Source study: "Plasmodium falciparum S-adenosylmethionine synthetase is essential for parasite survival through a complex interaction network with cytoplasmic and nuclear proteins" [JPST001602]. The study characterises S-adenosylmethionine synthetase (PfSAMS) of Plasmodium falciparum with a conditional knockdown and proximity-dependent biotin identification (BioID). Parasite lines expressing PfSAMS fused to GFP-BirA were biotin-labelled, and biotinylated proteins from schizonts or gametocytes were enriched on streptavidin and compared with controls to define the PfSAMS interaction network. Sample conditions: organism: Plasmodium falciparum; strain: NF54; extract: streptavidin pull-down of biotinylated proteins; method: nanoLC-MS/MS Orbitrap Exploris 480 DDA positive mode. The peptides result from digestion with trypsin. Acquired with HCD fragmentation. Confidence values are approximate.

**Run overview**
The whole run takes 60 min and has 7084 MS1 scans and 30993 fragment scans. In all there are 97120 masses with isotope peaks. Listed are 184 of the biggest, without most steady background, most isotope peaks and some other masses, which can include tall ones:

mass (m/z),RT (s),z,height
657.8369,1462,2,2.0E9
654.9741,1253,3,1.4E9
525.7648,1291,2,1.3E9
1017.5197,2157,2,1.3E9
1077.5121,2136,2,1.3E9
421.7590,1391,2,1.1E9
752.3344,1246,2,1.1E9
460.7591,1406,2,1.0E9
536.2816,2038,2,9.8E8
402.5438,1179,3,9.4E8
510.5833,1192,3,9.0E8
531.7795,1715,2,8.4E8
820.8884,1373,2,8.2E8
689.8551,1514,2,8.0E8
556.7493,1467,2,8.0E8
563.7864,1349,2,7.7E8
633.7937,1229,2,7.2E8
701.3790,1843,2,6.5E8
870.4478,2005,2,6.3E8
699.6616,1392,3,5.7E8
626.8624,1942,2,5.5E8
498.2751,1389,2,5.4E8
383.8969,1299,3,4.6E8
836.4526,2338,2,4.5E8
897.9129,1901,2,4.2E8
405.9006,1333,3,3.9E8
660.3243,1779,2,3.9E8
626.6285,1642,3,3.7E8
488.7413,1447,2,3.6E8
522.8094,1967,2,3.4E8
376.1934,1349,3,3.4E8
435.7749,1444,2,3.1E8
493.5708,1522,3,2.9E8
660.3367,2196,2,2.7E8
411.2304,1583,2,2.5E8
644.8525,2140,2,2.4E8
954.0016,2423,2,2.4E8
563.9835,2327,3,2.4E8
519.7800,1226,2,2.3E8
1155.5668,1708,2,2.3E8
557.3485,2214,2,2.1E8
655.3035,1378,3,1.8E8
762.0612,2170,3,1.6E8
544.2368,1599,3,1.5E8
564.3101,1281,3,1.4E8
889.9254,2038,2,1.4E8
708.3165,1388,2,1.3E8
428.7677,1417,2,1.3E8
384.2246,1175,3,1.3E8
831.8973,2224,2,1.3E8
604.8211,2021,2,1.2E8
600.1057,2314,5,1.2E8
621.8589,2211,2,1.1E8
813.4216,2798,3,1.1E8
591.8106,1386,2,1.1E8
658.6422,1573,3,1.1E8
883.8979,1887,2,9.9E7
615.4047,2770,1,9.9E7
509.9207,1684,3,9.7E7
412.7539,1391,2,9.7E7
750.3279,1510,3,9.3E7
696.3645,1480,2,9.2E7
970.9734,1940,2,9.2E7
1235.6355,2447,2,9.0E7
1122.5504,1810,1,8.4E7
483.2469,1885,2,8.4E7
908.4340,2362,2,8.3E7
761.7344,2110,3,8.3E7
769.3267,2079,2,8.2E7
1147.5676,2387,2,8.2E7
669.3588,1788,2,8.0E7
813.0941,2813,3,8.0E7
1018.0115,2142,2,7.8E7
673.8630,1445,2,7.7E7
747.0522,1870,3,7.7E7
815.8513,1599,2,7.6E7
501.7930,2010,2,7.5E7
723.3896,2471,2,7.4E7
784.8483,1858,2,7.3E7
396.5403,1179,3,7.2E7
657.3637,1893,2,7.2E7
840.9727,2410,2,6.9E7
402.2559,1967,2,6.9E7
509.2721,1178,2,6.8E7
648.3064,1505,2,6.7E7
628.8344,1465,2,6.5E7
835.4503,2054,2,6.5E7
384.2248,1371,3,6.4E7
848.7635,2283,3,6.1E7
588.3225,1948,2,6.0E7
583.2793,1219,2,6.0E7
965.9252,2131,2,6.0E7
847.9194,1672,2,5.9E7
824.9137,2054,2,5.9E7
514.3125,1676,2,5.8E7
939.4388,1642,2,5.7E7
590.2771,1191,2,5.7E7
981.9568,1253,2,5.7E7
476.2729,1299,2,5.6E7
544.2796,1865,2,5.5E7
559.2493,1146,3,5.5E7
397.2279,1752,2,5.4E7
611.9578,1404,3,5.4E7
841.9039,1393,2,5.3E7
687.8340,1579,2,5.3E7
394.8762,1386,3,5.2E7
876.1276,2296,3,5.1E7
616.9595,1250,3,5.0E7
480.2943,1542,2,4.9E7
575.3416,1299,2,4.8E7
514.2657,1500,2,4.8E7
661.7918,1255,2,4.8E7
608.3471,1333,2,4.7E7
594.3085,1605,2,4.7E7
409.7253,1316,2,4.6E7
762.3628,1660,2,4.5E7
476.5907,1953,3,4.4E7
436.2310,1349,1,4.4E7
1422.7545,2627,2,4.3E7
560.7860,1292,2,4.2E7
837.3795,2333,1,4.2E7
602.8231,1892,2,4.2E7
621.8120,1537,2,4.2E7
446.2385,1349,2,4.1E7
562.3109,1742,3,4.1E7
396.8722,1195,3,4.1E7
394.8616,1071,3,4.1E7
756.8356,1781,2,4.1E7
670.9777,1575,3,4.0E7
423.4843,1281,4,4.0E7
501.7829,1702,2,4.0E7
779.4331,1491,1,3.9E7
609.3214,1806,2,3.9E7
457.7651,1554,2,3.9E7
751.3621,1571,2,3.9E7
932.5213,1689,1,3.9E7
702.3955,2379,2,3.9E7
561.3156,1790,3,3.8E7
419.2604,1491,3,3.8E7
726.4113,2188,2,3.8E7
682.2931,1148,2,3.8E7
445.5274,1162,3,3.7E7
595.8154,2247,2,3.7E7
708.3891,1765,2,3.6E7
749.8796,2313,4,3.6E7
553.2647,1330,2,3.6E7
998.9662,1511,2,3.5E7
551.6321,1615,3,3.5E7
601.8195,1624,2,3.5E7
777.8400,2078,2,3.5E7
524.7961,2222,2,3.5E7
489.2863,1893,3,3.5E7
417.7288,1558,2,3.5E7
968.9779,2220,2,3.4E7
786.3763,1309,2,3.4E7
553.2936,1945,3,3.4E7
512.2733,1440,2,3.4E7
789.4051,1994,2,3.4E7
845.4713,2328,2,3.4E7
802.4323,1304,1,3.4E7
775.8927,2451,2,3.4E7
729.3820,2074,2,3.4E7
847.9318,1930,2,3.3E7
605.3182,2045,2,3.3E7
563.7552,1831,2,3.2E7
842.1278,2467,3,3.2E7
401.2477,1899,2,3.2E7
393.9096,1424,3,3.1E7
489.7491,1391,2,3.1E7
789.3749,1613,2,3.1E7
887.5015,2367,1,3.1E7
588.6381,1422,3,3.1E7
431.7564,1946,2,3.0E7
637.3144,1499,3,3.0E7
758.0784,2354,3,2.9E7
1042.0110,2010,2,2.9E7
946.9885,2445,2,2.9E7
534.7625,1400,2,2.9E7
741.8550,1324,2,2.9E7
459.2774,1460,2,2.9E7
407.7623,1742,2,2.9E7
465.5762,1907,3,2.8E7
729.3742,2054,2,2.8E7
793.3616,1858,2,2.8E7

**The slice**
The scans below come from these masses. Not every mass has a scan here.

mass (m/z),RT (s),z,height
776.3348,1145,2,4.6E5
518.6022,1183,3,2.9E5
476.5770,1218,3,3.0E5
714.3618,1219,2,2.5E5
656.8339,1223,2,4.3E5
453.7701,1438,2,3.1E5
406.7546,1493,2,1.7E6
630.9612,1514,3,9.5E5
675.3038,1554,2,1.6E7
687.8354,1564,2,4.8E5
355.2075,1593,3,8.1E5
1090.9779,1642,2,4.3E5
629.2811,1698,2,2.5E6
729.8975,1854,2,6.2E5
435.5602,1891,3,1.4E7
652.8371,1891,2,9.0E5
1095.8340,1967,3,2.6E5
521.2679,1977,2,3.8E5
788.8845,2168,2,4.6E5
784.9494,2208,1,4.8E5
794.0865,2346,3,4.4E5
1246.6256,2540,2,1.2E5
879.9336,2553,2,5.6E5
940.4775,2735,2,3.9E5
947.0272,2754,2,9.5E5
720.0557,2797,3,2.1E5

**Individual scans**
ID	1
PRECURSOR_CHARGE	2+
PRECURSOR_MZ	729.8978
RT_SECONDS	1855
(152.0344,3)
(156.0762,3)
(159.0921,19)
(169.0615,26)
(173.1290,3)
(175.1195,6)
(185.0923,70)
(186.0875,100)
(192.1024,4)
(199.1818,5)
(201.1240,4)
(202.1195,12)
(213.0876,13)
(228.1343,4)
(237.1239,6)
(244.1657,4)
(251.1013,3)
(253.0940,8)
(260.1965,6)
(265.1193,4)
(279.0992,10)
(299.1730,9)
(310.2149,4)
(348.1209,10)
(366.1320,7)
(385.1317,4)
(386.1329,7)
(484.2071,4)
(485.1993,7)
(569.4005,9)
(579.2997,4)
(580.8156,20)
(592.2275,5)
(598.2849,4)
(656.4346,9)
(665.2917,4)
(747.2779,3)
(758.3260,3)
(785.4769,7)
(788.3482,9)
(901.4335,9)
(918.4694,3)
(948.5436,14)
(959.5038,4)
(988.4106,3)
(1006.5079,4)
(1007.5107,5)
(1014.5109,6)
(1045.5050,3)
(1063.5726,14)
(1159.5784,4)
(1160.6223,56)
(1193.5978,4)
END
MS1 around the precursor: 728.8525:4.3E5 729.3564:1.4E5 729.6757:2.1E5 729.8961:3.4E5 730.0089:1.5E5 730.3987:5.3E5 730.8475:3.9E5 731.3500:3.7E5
Candidates, best first:
* GQIPDYESPVILK | 99%
Interpreted peaks: 260.1965: y2 | 569.4005: y5 | 656.4346: y6 | 785.4769: y7 | 948.5436: y8 | 1063.5726: y9 | 1160.6223: y10 | 580.8156: y10^2+ | 186.0875: b2 | 299.1730: b3 | 169.0615: b2-17 | 185.0923: int(SP) | 213.0876: int(PD) | 251.1013: int(DY-28) | 279.0992: int(DY) | 310.2149: int(PVI) | 592.2275: int(PDYES)

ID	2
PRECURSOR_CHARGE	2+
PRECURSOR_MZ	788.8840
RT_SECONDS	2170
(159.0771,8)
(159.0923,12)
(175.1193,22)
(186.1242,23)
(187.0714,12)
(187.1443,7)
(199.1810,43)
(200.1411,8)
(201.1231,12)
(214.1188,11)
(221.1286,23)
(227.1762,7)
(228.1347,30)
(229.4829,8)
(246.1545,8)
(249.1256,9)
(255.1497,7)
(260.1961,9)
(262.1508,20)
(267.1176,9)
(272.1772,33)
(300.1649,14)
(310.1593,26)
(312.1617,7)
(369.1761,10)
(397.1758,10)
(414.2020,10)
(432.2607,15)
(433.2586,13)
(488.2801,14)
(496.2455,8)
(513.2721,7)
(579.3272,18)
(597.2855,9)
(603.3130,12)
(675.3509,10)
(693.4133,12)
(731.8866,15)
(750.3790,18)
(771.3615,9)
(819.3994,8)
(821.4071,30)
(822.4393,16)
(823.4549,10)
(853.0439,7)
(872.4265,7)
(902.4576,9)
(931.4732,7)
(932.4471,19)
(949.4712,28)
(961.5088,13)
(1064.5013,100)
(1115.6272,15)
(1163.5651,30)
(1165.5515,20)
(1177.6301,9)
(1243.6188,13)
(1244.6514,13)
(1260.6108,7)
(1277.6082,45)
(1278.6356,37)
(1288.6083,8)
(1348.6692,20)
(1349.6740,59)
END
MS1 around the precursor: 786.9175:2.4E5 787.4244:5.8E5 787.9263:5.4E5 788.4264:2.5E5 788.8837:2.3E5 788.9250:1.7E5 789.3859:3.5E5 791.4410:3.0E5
Candidates, best first:
* N[Deamidated]AINVDQAFDEIAR | 95%
Interpreted peaks: 175.1193: y1 | 246.1545: y2 | 488.2801: y4 | 603.3130: y5 | 750.3790: y6 | 821.4071: y7 | 949.4712: y8 | 1064.5013: y9 | 1163.5651: y10 | 1277.6082: y11 | 187.0714: b2 | 414.2020: b4 | 513.2721: b5 | 931.4732: y8-18 | 932.4471: y8-17 | 397.1758: b4-17 | 496.2455: b5-17 | 159.0771: a2

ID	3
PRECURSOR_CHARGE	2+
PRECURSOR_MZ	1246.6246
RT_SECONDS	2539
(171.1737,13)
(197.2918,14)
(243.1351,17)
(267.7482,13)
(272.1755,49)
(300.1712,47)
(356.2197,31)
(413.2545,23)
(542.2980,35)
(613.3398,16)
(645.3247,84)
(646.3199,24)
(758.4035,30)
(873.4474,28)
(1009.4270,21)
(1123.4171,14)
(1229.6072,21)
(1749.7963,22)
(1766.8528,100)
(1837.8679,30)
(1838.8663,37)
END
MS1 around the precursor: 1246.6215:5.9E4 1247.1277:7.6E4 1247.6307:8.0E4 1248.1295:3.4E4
Candidates, best first:
* WLLEIAPNYYNLEDLPNSEAK | 90%
Interpreted peaks: 645.3247: y6 | 758.4035: y7 | 873.4474: y8 | 1229.6072: y11 | 1766.8528: y15 | 1837.8679: y16 | 300.1712: b2 | 413.2545: b3 | 542.2980: b4 | 1749.7963: y15-17 | 272.1755: a2 | 243.1351: int(LE) | 356.2197: int(LLE) | 1838.8663: y16 13C

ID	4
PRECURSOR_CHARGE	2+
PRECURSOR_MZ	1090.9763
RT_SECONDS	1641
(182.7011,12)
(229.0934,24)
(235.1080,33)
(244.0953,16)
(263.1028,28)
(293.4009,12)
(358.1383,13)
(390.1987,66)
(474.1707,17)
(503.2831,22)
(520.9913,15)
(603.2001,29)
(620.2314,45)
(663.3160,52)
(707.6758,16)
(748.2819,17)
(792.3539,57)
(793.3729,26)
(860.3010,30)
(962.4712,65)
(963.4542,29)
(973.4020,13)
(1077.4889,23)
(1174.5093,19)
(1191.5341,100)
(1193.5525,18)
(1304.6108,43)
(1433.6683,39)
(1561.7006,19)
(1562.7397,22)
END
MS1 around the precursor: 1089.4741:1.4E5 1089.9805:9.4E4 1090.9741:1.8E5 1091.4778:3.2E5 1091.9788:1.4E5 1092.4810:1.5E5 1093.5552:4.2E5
Candidates, best first:
* DFNNEQEINDGIEC[Carbamidomethyl]INEK | 99%
Interpreted peaks: 390.1987: y3 | 503.2831: y4 | 663.3160: y5 | 792.3539: y6 | 962.4712: y8 | 1077.4889: y9 | 1191.5341: y10 | 1304.6108: y11 | 1433.6683: y12 | 1561.7006: y13 | 263.1028: b2 | 620.2314: b5 | 748.2819: b6 | 1174.5093: y10-17 | 474.1707: b4-17 | 603.2001: b5-17 | 860.3010: b7-17 | 973.4020: b8-17 | 235.1080: a2 | 229.0934: int(NN) | 244.0953: int(NE) | 358.1383: int(NNE)

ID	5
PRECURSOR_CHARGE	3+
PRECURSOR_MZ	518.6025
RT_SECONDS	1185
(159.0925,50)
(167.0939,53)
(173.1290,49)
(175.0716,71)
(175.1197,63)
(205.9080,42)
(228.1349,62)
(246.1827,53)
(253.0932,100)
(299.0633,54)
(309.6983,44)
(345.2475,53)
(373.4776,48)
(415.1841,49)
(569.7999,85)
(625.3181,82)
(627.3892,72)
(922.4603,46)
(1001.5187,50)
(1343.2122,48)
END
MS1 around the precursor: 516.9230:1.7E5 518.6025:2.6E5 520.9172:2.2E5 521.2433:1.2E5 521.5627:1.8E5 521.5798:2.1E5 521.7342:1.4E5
Candidates, best first:
* SSIQHGEENLNVVK | 60%
Interpreted peaks: 246.1827: y2 | 345.2475: y3 | 173.1290: y3^2+ | 1001.5187: y9 | 569.7999: y10^2+ | 175.0716: b2 | 625.3181: y11-17^2+

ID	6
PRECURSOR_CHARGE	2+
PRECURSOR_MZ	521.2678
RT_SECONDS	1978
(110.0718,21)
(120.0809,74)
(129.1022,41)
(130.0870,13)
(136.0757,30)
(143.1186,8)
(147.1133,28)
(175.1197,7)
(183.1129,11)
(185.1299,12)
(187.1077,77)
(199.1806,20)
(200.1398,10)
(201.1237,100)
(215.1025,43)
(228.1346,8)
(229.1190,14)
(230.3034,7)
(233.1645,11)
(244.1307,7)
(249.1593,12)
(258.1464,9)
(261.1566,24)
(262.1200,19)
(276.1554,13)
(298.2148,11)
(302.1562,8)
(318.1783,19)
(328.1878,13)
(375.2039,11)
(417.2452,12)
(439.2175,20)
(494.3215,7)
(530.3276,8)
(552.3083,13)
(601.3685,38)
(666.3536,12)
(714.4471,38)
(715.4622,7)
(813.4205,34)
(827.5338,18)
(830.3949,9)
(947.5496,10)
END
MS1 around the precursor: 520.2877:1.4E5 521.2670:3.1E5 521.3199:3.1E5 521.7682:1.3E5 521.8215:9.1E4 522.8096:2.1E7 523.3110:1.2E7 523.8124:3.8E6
Candidates, best first:
* DLFNLYEK | 99%
Interpreted peaks: 147.1133: y1 | 276.1554: y2 | 439.2175: y3 | 552.3083: y4 | 666.3536: y5 | 813.4205: y6 | 229.1190: b2 | 129.1022: y1-18 | 130.0870: y1-17 | 258.1464: y2-18 | 201.1237: a2 | 375.2039: int(LFN) | 120.0809: Imm-F | 136.0757: Imm-Y

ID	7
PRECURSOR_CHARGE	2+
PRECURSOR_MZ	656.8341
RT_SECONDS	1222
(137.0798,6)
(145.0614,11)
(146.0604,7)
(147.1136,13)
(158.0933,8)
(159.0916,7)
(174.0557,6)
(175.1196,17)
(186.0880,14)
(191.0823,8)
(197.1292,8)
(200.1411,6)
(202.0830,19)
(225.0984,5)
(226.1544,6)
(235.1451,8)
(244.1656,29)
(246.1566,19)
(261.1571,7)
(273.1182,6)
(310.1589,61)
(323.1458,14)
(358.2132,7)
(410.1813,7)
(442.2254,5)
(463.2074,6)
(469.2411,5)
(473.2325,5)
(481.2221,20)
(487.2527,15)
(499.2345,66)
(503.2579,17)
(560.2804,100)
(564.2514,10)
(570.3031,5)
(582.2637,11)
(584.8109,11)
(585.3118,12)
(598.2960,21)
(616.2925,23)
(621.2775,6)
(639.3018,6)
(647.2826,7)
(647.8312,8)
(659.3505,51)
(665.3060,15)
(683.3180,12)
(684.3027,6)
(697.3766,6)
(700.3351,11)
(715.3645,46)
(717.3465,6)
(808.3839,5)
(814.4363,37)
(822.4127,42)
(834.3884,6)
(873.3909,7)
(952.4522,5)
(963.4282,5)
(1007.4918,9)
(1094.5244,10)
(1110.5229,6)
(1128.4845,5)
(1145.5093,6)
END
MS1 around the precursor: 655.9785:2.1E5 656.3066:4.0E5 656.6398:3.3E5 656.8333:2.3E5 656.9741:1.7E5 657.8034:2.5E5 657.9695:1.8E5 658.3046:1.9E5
Candidates, best first:
* SGK[Biotin]VVEENPK | 90%
Interpreted peaks: 147.1136: y1 | 244.1656: y2 | 358.2132: y3 | 487.2527: y4 | 616.2925: y5 | 715.3645: y6 | 814.4363: y7 | 584.8109: y8^2+ | 145.0614: b2 | 499.2345: b3 | 598.2960: b4 | 697.3766: b5 | 226.1544: y2-18 | 469.2411: y4-18 | 481.2221: b3-18 | 647.8312: precursor-18^2+ | 585.3118: y8^2+ 13C

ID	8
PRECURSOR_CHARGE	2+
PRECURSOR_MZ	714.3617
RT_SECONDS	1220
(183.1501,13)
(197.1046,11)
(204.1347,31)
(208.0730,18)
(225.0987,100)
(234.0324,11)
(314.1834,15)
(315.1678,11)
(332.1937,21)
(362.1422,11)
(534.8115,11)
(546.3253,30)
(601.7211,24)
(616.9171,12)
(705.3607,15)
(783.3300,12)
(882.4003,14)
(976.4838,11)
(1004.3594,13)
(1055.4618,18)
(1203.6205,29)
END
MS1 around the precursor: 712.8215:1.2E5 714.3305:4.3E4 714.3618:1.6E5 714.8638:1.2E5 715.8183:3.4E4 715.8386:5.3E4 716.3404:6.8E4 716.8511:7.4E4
Candidates, best first:
* SHSDENIVTLQGK | 90%
Interpreted peaks: 204.1347: y2 | 332.1937: y3 | 546.3253: y5 | 1203.6205: y11 | 225.0987: b2 | 783.3300: b7 | 882.4003: b8 | 314.1834: y3-18 | 315.1678: y3-17 | 197.1046: a2 | 705.3607: precursor-18^2+

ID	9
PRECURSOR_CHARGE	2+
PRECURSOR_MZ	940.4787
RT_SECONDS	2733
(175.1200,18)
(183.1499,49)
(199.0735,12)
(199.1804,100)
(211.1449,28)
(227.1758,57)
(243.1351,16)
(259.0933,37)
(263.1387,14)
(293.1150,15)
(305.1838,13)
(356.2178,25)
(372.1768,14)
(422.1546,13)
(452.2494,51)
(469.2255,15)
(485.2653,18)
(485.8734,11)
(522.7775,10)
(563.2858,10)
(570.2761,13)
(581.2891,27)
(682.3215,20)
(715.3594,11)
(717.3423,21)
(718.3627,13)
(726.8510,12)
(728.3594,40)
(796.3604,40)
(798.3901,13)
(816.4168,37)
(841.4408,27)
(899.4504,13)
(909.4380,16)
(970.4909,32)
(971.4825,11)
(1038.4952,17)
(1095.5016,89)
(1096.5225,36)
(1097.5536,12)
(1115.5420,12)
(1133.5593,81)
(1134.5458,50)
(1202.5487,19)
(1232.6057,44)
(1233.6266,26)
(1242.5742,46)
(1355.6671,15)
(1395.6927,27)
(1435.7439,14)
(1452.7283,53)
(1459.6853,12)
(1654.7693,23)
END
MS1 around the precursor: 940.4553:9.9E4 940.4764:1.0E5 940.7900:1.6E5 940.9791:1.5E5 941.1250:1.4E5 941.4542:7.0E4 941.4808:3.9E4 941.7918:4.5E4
Candidates, best first:
* IIEEYVYEIFEFGTK | 99%
Interpreted peaks: 305.1838: y3 | 452.2494: y4 | 581.2891: y5 | 728.3594: y6 | 841.4408: y7 | 970.4909: y8 | 1133.5593: y9 | 1232.6057: y10 | 1395.6927: y11 | 227.1758: b2 | 356.2178: b3 | 485.2653: b4 | 563.2858: y5-18 | 1115.5420: y9-18 | 199.1804: a2 | 372.1768: int(IEE) | 422.1546: int(EEY)
Likely also present: TPLEEFVTSESFPLFGEINTENYR, 3+, precursor 940.46. Ions: 175.1200: y1 | 570.2761: b5 | 717.3423: b6 | 796.3604: y6 | 816.4168: b7 | 909.4380: y7 | 1095.5016: y9 | 1242.5742: y10 | 1355.6671: y11

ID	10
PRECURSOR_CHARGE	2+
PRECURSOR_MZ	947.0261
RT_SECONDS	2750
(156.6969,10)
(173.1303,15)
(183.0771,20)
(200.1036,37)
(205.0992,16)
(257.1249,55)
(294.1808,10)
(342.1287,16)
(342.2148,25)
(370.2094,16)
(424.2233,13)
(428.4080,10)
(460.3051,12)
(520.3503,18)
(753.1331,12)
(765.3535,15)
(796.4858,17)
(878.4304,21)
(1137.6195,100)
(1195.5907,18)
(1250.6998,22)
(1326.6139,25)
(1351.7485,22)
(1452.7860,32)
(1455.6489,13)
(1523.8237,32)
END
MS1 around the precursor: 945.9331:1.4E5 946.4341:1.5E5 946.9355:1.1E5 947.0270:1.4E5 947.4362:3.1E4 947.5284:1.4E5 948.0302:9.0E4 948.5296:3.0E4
Candidates, best first:
* AQGIATTIPEDLYFLIK | 99%
Interpreted peaks: 520.3503: y4 | 796.4858: y6 | 1137.6195: y9 | 1250.6998: y10 | 1351.7485: y11 | 1452.7860: y12 | 1523.8237: y13 | 200.1036: b2 | 257.1249: b3 | 370.2094: b4 | 183.0771: b2-17 | 424.2233: b5-17 | 342.2148: a4 | 342.1287: int(PED)

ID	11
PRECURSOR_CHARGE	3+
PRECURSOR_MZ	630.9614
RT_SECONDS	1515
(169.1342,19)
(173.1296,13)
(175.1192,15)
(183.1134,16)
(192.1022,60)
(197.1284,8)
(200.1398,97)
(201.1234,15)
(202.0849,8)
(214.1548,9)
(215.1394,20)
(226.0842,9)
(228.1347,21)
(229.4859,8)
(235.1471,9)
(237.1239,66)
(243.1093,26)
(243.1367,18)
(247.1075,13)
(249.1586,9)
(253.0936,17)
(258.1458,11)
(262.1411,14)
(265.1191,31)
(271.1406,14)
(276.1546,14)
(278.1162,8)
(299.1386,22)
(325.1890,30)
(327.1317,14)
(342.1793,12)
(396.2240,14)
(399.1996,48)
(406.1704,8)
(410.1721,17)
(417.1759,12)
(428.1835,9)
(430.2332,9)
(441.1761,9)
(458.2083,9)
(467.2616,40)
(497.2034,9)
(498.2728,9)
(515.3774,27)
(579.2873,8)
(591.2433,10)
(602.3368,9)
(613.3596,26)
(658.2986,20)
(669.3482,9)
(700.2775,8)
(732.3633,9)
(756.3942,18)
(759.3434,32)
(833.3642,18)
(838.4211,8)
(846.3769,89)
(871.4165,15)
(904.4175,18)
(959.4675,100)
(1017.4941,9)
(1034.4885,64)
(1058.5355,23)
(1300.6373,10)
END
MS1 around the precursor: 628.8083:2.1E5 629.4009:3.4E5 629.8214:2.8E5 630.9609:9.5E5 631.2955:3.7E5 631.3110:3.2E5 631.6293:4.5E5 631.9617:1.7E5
Candidates, best first:
* YTYYNQVLSTC[Carbamidomethyl]VHDK | 99%
Interpreted peaks: 262.1411: y2 | 399.1996: y3 | 498.2728: y4 | 658.2986: y5 | 759.3434: y6 | 846.3769: y7 | 959.4675: y8 | 1058.5355: y9 | 1300.6373: y11 | 732.3633: y12^2+ | 265.1191: b2 | 428.1835: b3 | 591.2433: b4 | 247.1075: b2-18 | 410.1721: b3-18 | 237.1239: a2 | 342.1793: int(NQV) | 441.1761: int(YYN)

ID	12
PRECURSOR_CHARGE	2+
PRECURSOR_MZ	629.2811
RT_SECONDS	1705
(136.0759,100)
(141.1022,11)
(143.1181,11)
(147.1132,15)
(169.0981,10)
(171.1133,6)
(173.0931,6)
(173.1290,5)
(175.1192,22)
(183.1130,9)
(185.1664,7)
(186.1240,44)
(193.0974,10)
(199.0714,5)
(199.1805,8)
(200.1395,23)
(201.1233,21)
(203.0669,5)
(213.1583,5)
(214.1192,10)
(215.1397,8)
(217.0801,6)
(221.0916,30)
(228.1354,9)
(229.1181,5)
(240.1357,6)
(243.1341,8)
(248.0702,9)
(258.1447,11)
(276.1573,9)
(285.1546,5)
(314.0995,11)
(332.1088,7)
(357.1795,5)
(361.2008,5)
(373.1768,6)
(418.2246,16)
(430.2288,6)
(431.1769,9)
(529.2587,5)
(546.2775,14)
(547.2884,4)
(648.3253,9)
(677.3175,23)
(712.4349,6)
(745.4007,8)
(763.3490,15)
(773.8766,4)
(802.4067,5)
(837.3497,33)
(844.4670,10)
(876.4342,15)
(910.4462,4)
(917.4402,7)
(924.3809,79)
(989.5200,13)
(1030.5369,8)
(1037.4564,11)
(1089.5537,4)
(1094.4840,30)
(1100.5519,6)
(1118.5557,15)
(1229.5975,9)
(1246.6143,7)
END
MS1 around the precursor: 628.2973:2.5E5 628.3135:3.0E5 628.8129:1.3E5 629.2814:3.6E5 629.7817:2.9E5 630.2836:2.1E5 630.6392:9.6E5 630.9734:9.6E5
Candidates, best first:
* YGLSC[Carbamidomethyl]MQGWR | 99%
Interpreted peaks: 175.1192: y1 | 361.2008: y2 | 418.2246: y3 | 546.2775: y4 | 677.3175: y5 | 837.3497: y6 | 924.3809: y7 | 1037.4564: y8 | 1094.4840: y9 | 221.0916: b2 | 193.0974: a2 | 143.1181: int(GL-28) | 171.1133: int(GL) | 173.1290: int(LS-28) | 183.1130: int(LS-18) | 201.1233: int(LS) | 240.1357: int(GLS-18) | 248.0702: int(SC[Carbamidomethyl]) | 258.1447: int(GLS) | 136.0759: Imm-Y

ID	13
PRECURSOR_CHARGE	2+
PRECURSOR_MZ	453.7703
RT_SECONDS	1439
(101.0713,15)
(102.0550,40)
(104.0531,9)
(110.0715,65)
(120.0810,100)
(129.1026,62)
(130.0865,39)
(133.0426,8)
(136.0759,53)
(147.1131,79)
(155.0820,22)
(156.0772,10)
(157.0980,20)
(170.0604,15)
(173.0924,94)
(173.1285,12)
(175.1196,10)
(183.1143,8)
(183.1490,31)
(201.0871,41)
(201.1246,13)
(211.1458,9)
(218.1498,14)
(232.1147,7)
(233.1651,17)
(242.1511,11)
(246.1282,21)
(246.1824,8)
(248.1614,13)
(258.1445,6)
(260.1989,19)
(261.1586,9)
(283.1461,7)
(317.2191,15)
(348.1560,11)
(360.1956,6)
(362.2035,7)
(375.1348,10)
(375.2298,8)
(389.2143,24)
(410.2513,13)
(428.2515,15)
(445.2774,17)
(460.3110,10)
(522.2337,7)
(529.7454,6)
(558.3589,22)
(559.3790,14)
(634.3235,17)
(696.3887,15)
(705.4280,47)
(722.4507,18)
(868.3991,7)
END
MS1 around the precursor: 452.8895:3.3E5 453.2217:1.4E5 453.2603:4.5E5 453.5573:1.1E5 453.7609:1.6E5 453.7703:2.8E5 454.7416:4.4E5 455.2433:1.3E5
Candidates, best first:
* SPYVVLTK | 99%
Interpreted peaks: 147.1131: y1 | 248.1614: y2 | 460.3110: y4 | 559.3790: y5 | 722.4507: y6 | 410.2513: y7^2+ | 348.1560: b3 | 129.1026: y1-18 | 130.0865: y1-17 | 705.4280: y6-17 | 157.0980: a2 | 136.0759: Imm-Y

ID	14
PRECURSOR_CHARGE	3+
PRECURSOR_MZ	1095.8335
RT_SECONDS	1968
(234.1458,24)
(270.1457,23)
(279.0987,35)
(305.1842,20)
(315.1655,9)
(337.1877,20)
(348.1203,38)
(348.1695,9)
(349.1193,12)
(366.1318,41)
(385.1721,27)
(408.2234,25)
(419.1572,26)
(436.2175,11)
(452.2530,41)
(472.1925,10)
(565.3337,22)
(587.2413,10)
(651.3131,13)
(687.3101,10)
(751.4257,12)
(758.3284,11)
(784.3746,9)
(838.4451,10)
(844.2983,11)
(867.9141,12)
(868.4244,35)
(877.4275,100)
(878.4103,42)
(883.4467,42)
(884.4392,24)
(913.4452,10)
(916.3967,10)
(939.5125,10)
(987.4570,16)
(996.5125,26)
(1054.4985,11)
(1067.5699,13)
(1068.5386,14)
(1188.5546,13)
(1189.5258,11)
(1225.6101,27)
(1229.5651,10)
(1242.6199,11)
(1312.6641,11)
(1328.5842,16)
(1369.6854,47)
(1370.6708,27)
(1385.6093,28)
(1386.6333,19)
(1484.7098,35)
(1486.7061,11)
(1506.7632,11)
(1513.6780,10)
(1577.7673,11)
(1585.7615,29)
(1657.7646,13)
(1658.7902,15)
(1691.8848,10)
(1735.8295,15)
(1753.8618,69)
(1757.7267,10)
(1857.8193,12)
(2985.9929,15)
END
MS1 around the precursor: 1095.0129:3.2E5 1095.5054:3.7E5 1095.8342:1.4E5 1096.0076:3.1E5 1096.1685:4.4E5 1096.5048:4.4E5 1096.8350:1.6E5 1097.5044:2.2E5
Candidates, best first:
* LKDENNC[Carbamidomethyl]ISNLQVEDQGNC[Carbamidomethyl]DTSWIFASK | 99%
Interpreted peaks: 234.1458: y2 | 305.1842: y3 | 452.2530: y4 | 565.3337: y5 | 751.4257: y6 | 838.4451: y7 | 1328.5842: y11 | 1385.6093: y12 | 1513.6780: y13 | 1757.7267: y15 | 987.4570: b8 | 1188.5546: b10 | 651.3131: b11^2+ | 1657.7646: b14 | 878.4103: b15-17^2+ | 315.1655: int(ISN)

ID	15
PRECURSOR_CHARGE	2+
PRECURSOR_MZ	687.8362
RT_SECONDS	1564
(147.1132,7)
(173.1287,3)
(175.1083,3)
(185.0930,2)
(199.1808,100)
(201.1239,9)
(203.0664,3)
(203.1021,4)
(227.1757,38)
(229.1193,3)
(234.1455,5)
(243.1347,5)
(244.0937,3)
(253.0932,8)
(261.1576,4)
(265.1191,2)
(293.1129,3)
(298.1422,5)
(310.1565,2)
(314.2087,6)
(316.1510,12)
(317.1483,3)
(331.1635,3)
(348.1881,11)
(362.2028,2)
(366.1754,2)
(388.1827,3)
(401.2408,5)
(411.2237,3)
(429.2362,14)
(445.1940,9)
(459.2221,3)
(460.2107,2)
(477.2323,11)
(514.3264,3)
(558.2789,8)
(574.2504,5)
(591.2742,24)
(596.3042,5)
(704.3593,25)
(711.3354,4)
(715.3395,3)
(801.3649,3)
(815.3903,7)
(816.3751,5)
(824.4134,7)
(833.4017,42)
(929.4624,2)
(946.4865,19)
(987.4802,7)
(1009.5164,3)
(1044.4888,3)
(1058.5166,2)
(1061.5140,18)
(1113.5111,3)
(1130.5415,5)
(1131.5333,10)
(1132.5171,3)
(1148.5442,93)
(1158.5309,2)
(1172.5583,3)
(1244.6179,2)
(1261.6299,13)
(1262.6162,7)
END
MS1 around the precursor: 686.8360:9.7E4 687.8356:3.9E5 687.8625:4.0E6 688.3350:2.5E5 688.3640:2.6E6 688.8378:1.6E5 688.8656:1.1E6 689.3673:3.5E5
Candidates, best first:
* TTNAYLDSFTNK | 90%
Interpreted peaks: 147.1132: y1 | 261.1576: y2 | 362.2028: y3 | 596.3042: y5 | 711.3354: y6 | 824.4134: y7 | 987.4802: y8 | 1058.5166: y9 | 1172.5583: y10 | 203.1021: b2 | 317.1483: b3 | 388.1827: b4 | 185.0930: b2-18 | 175.1083: a2
Likely also present: ILSDIELNENSK, 2+, precursor 687.86. Ions: 227.1757: b2 | 234.1455: y2 | 314.2087: b3 | 348.1881: y3 | 429.2362: b4 | 477.2323: y4 | 591.2742: y5 | 704.3593: y6 | 833.4017: y7 | 946.4865: y8 | 1061.5140: y9 | 1148.5442: y10 | 1261.6299: y11

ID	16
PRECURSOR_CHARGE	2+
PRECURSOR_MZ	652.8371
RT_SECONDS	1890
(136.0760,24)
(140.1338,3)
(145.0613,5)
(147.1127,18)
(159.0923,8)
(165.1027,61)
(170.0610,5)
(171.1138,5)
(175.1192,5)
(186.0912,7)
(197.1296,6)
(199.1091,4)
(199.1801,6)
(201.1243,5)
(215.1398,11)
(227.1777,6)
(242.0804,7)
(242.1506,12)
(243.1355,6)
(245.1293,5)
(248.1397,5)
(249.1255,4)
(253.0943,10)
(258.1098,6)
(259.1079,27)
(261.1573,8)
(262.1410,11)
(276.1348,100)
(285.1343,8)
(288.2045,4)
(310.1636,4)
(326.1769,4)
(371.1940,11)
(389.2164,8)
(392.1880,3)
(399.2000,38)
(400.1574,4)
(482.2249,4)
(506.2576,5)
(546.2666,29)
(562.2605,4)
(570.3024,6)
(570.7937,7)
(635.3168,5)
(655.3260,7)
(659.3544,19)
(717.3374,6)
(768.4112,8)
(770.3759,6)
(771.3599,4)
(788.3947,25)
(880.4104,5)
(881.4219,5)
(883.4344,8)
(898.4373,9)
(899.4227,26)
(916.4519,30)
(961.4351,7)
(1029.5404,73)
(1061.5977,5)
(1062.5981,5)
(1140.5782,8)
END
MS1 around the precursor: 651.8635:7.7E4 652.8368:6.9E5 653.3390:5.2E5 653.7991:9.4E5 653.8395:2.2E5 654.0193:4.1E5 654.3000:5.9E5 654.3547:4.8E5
Candidates, best first:
* FQIQEIFHDK | 99%
Interpreted peaks: 147.1127: y1 | 262.1410: y2 | 399.2000: y3 | 546.2666: y4 | 659.3544: y5 | 788.3947: y6 | 916.4519: y7 | 1029.5404: y8 | 276.1348: b2 | 389.2164: b3 | 770.3759: y6-18 | 771.3599: y6-17 | 898.4373: y7-18 | 899.4227: y7-17 | 1140.5782: y9-17 | 570.3024: y9-18^2+ | 570.7937: y9-17^2+ | 259.1079: b2-17 | 248.1397: a2 | 215.1398: int(EI-28) | 242.1506: int(QI) | 243.1355: int(EI) | 253.0943: int(HD) | 258.1098: int(QE) | 285.1343: int(FH) | 371.1940: int(IQE)

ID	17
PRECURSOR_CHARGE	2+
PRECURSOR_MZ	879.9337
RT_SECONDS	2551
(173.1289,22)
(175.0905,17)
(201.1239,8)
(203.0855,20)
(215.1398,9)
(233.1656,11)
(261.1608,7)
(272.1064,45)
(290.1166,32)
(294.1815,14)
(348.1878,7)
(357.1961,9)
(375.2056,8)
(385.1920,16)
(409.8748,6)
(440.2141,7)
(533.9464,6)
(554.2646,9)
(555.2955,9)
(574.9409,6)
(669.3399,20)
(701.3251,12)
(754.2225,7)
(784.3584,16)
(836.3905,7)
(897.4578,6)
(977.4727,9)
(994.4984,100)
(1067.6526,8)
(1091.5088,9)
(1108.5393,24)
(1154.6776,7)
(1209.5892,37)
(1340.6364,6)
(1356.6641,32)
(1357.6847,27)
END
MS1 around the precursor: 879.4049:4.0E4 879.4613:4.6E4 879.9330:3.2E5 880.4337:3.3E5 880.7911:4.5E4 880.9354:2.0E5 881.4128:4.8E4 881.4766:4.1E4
Candidates, best first:
* MASIFTNPLDNNFFK | 99%
Interpreted peaks: 294.1815: y2 | 555.2955: y4 | 669.3399: y5 | 784.3584: y6 | 897.4578: y7 | 994.4984: y8 | 1108.5393: y9 | 1209.5892: y10 | 1356.6641: y11 | 203.0855: b2 | 290.1166: b3 | 440.2141: y7-18^2+ | 977.4727: y8-17 | 1091.5088: y9-17 | 272.1064: b3-18 | 385.1920: b4-18 | 175.0905: a2 | 173.1289: int(SI-28) | 201.1239: int(SI) | 233.1656: int(IF-28) | 261.1608: int(IF) | 701.3251: int(PLDNNF)

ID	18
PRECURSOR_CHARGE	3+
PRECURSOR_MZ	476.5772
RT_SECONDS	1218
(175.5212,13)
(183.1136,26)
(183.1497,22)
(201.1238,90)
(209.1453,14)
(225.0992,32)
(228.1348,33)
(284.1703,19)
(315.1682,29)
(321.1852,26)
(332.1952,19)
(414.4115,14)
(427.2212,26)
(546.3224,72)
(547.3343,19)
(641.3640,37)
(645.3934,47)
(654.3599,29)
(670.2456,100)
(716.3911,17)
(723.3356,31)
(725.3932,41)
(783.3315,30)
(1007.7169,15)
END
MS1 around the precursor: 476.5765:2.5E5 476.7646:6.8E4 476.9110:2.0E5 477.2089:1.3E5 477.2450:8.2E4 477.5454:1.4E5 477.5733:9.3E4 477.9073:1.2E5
Same neutral mass as scan 8, in a different charge state and at about the same time. Shared peaks include scan 8's b2, b7, y3 and y5.
Candidates, best first:
* SHSDENIVTLQGK | 90%
Interpreted peaks: 332.1952: y3 | 546.3224: y5 | 645.3934: y6 | 225.0992: b2 | 670.2456: b6 | 783.3315: b7 | 315.1682: y3-17 | 183.1136: int(VT-18) | 201.1238: int(VT) | 228.1348: int(NI)

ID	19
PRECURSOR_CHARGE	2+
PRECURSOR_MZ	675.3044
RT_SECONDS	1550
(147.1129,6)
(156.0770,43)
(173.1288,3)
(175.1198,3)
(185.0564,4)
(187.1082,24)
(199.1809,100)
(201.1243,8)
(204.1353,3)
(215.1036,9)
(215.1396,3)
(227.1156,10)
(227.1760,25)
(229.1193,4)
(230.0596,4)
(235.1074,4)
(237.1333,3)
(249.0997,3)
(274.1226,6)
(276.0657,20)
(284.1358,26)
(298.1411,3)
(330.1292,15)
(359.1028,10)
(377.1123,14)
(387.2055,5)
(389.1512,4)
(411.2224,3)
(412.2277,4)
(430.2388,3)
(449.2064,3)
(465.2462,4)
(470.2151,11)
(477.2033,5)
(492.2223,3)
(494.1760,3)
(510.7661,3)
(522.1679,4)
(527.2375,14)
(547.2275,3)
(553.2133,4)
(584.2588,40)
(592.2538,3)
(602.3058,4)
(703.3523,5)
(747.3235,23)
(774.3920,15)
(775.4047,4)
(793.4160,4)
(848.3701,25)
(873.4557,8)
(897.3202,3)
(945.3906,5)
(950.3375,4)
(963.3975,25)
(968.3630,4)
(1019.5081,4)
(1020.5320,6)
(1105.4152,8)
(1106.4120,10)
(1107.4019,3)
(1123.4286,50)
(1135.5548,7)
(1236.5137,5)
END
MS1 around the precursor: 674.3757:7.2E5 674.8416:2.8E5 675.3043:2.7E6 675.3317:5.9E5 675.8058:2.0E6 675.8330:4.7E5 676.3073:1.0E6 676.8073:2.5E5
Candidates, best first:
* IIC[Carbamidomethyl]DTYGGWGAH | 99%
Interpreted peaks: 156.0770: y1 | 227.1156: y2 | 284.1358: y3 | 470.2151: y4 | 527.2375: y5 | 584.2588: y6 | 747.3235: y7 | 848.3701: y8 | 963.3975: y9 | 1123.4286: y10 | 1236.5137: y11 | 227.1760: b2 | 387.2055: b3 | 945.3906: y9-18 | 1105.4152: y10-18 | 553.2133: y10-18^2+ | 199.1809: a2 | 274.1226: int(IC[Carbamidomethyl]) | 276.0657: int(C[Carbamidomethyl]D) | 359.1028: int(C[Carbamidomethyl]DT-18) | 377.1123: int(C[Carbamidomethyl]DT) | 389.1512: int(IC[Carbamidomethyl]D) | 1106.4120: y10-18 13C

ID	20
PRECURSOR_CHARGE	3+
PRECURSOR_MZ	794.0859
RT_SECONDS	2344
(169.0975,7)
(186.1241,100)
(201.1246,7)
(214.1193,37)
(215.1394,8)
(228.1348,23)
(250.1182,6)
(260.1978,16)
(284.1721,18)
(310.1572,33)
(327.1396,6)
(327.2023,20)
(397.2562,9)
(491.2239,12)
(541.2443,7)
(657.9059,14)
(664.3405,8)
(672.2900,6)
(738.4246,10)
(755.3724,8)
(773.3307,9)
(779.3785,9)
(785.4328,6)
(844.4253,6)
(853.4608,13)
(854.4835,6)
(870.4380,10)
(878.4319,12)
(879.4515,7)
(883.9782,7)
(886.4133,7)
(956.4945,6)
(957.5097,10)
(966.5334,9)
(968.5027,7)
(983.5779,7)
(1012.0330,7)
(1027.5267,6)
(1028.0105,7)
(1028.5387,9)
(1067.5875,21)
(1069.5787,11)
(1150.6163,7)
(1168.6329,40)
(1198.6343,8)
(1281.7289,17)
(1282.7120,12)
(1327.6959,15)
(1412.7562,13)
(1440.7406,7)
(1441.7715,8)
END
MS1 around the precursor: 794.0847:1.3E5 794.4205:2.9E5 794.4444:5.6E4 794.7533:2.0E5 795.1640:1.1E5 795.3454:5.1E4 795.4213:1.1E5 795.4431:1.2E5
Candidates, best first:
* NVITADK[Biotin]MITTLDNNIIHK | 90%
Interpreted peaks: 284.1721: y2 | 397.2562: y3 | 738.4246: y6 | 853.4608: y7 | 966.5334: y8 | 1067.5875: y9 | 1168.6329: y10 | 1281.7289: y11 | 1412.7562: y12 | 883.9782: y13^2+ | 1027.5267: y16^2+ | 214.1193: b2 | 327.2023: b3 | 968.5027: b7 | 1150.6163: y10-18 | 186.1241: a2 | 215.1394: int(IT) | 228.1348: int(NI) | 541.2443: int(ADK[Biotin]) | 672.2900: int(ADK[Biotin]M)

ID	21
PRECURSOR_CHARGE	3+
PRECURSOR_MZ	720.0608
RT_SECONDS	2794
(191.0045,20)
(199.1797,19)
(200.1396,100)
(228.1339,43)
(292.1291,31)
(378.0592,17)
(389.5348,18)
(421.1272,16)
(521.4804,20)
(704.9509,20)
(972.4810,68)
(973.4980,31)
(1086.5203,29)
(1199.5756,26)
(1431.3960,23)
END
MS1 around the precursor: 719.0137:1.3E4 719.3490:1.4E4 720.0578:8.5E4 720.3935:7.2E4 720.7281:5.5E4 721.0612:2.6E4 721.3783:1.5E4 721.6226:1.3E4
Candidates, best first:
* NIYQIITLINPSLFDEHK | 60%
Interpreted peaks: 972.4810: y8 | 1086.5203: y9 | 228.1339: b2 | 200.1396: a2 | 292.1291: int(YQ)

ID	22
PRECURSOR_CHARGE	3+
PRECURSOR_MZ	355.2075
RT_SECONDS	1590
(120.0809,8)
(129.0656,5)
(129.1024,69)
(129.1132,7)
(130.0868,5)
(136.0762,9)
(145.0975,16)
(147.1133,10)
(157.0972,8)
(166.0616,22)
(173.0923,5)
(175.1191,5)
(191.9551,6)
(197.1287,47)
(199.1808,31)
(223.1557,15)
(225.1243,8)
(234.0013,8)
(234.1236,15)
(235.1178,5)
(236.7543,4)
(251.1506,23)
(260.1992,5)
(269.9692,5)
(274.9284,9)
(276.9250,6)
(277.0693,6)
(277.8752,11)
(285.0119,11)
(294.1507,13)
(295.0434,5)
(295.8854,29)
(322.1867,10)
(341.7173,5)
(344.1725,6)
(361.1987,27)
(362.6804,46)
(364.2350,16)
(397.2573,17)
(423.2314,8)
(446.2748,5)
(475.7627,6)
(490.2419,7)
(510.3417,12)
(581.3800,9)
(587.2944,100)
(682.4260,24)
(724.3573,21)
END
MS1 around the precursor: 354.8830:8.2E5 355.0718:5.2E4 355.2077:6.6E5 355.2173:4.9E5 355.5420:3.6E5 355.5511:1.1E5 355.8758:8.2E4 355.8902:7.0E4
Candidates, best first:
* ILIHPEWR | 99%
Interpreted peaks: 175.1191: y1 | 361.1987: y2 | 490.2419: y3 | 587.2944: y4 | 294.1507: y4^2+ | 724.3573: y5 | 362.6804: y5^2+ | 475.7627: y7^2+ | 344.1725: y2-17 | 199.1808: a2 | 364.2350: int(LIH) | 129.1132: Imm-R

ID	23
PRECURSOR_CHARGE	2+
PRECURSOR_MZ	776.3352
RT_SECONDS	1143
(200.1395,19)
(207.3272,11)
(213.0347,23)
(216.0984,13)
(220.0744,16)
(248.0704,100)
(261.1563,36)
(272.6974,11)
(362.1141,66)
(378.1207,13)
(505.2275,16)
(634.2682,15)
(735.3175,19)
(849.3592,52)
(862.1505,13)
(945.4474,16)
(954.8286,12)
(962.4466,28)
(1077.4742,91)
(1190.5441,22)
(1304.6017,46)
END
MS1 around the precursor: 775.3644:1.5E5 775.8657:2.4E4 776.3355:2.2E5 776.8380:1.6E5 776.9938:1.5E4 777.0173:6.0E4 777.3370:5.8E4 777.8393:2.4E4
Candidates, best first:
* SC[Carbamidomethyl]NIDINTEDENK | 99%
Interpreted peaks: 261.1563: y2 | 505.2275: y4 | 634.2682: y5 | 735.3175: y6 | 849.3592: y7 | 962.4466: y8 | 1077.4742: y9 | 1304.6017: y11 | 248.0704: b2 | 362.1141: b3 | 220.0744: a2 | 216.0984: int(NT)

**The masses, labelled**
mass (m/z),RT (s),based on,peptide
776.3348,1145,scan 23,SC[Carbamidomethyl]NIDINTEDENK
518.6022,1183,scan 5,SSIQHGEENLNVVK (uncertain)
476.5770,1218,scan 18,SHSDENIVTLQGK
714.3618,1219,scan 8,SHSDENIVTLQGK
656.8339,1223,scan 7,SGK[Biotin]VVEENPK
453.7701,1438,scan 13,SPYVVLTK
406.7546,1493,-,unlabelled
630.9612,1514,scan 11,YTYYNQVLSTC[Carbamidomethyl]VHDK
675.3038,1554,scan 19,IIC[Carbamidomethyl]DTYGGWGAH
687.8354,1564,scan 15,TTNAYLDSFTNK
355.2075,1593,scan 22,ILIHPEWR
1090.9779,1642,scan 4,DFNNEQEINDGIEC[Carbamidomethyl]INEK
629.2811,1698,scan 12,YGLSC[Carbamidomethyl]MQGWR
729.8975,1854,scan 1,GQIPDYESPVILK
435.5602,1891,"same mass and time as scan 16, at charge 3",FQIQEIFHDK
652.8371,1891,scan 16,FQIQEIFHDK
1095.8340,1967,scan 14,LKDENNC[Carbamidomethyl]ISNLQVEDQGNC[Carbamidomethyl]DTSWIFASK
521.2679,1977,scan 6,DLFNLYEK
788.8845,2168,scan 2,N[Deamidated]AINVDQAFDEIAR
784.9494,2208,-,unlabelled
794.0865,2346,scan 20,NVITADK[Biotin]MITTLDNNIIHK
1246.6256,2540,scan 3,WLLEIAPNYYNLEDLPNSEAK
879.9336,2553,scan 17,MASIFTNPLDNNFFK
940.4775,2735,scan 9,IIEEYVYEIFEFGTK
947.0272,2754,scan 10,AQGIATTIPEDLYFLIK
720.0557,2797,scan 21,NIYQIITLINPSLFDEHK (uncertain)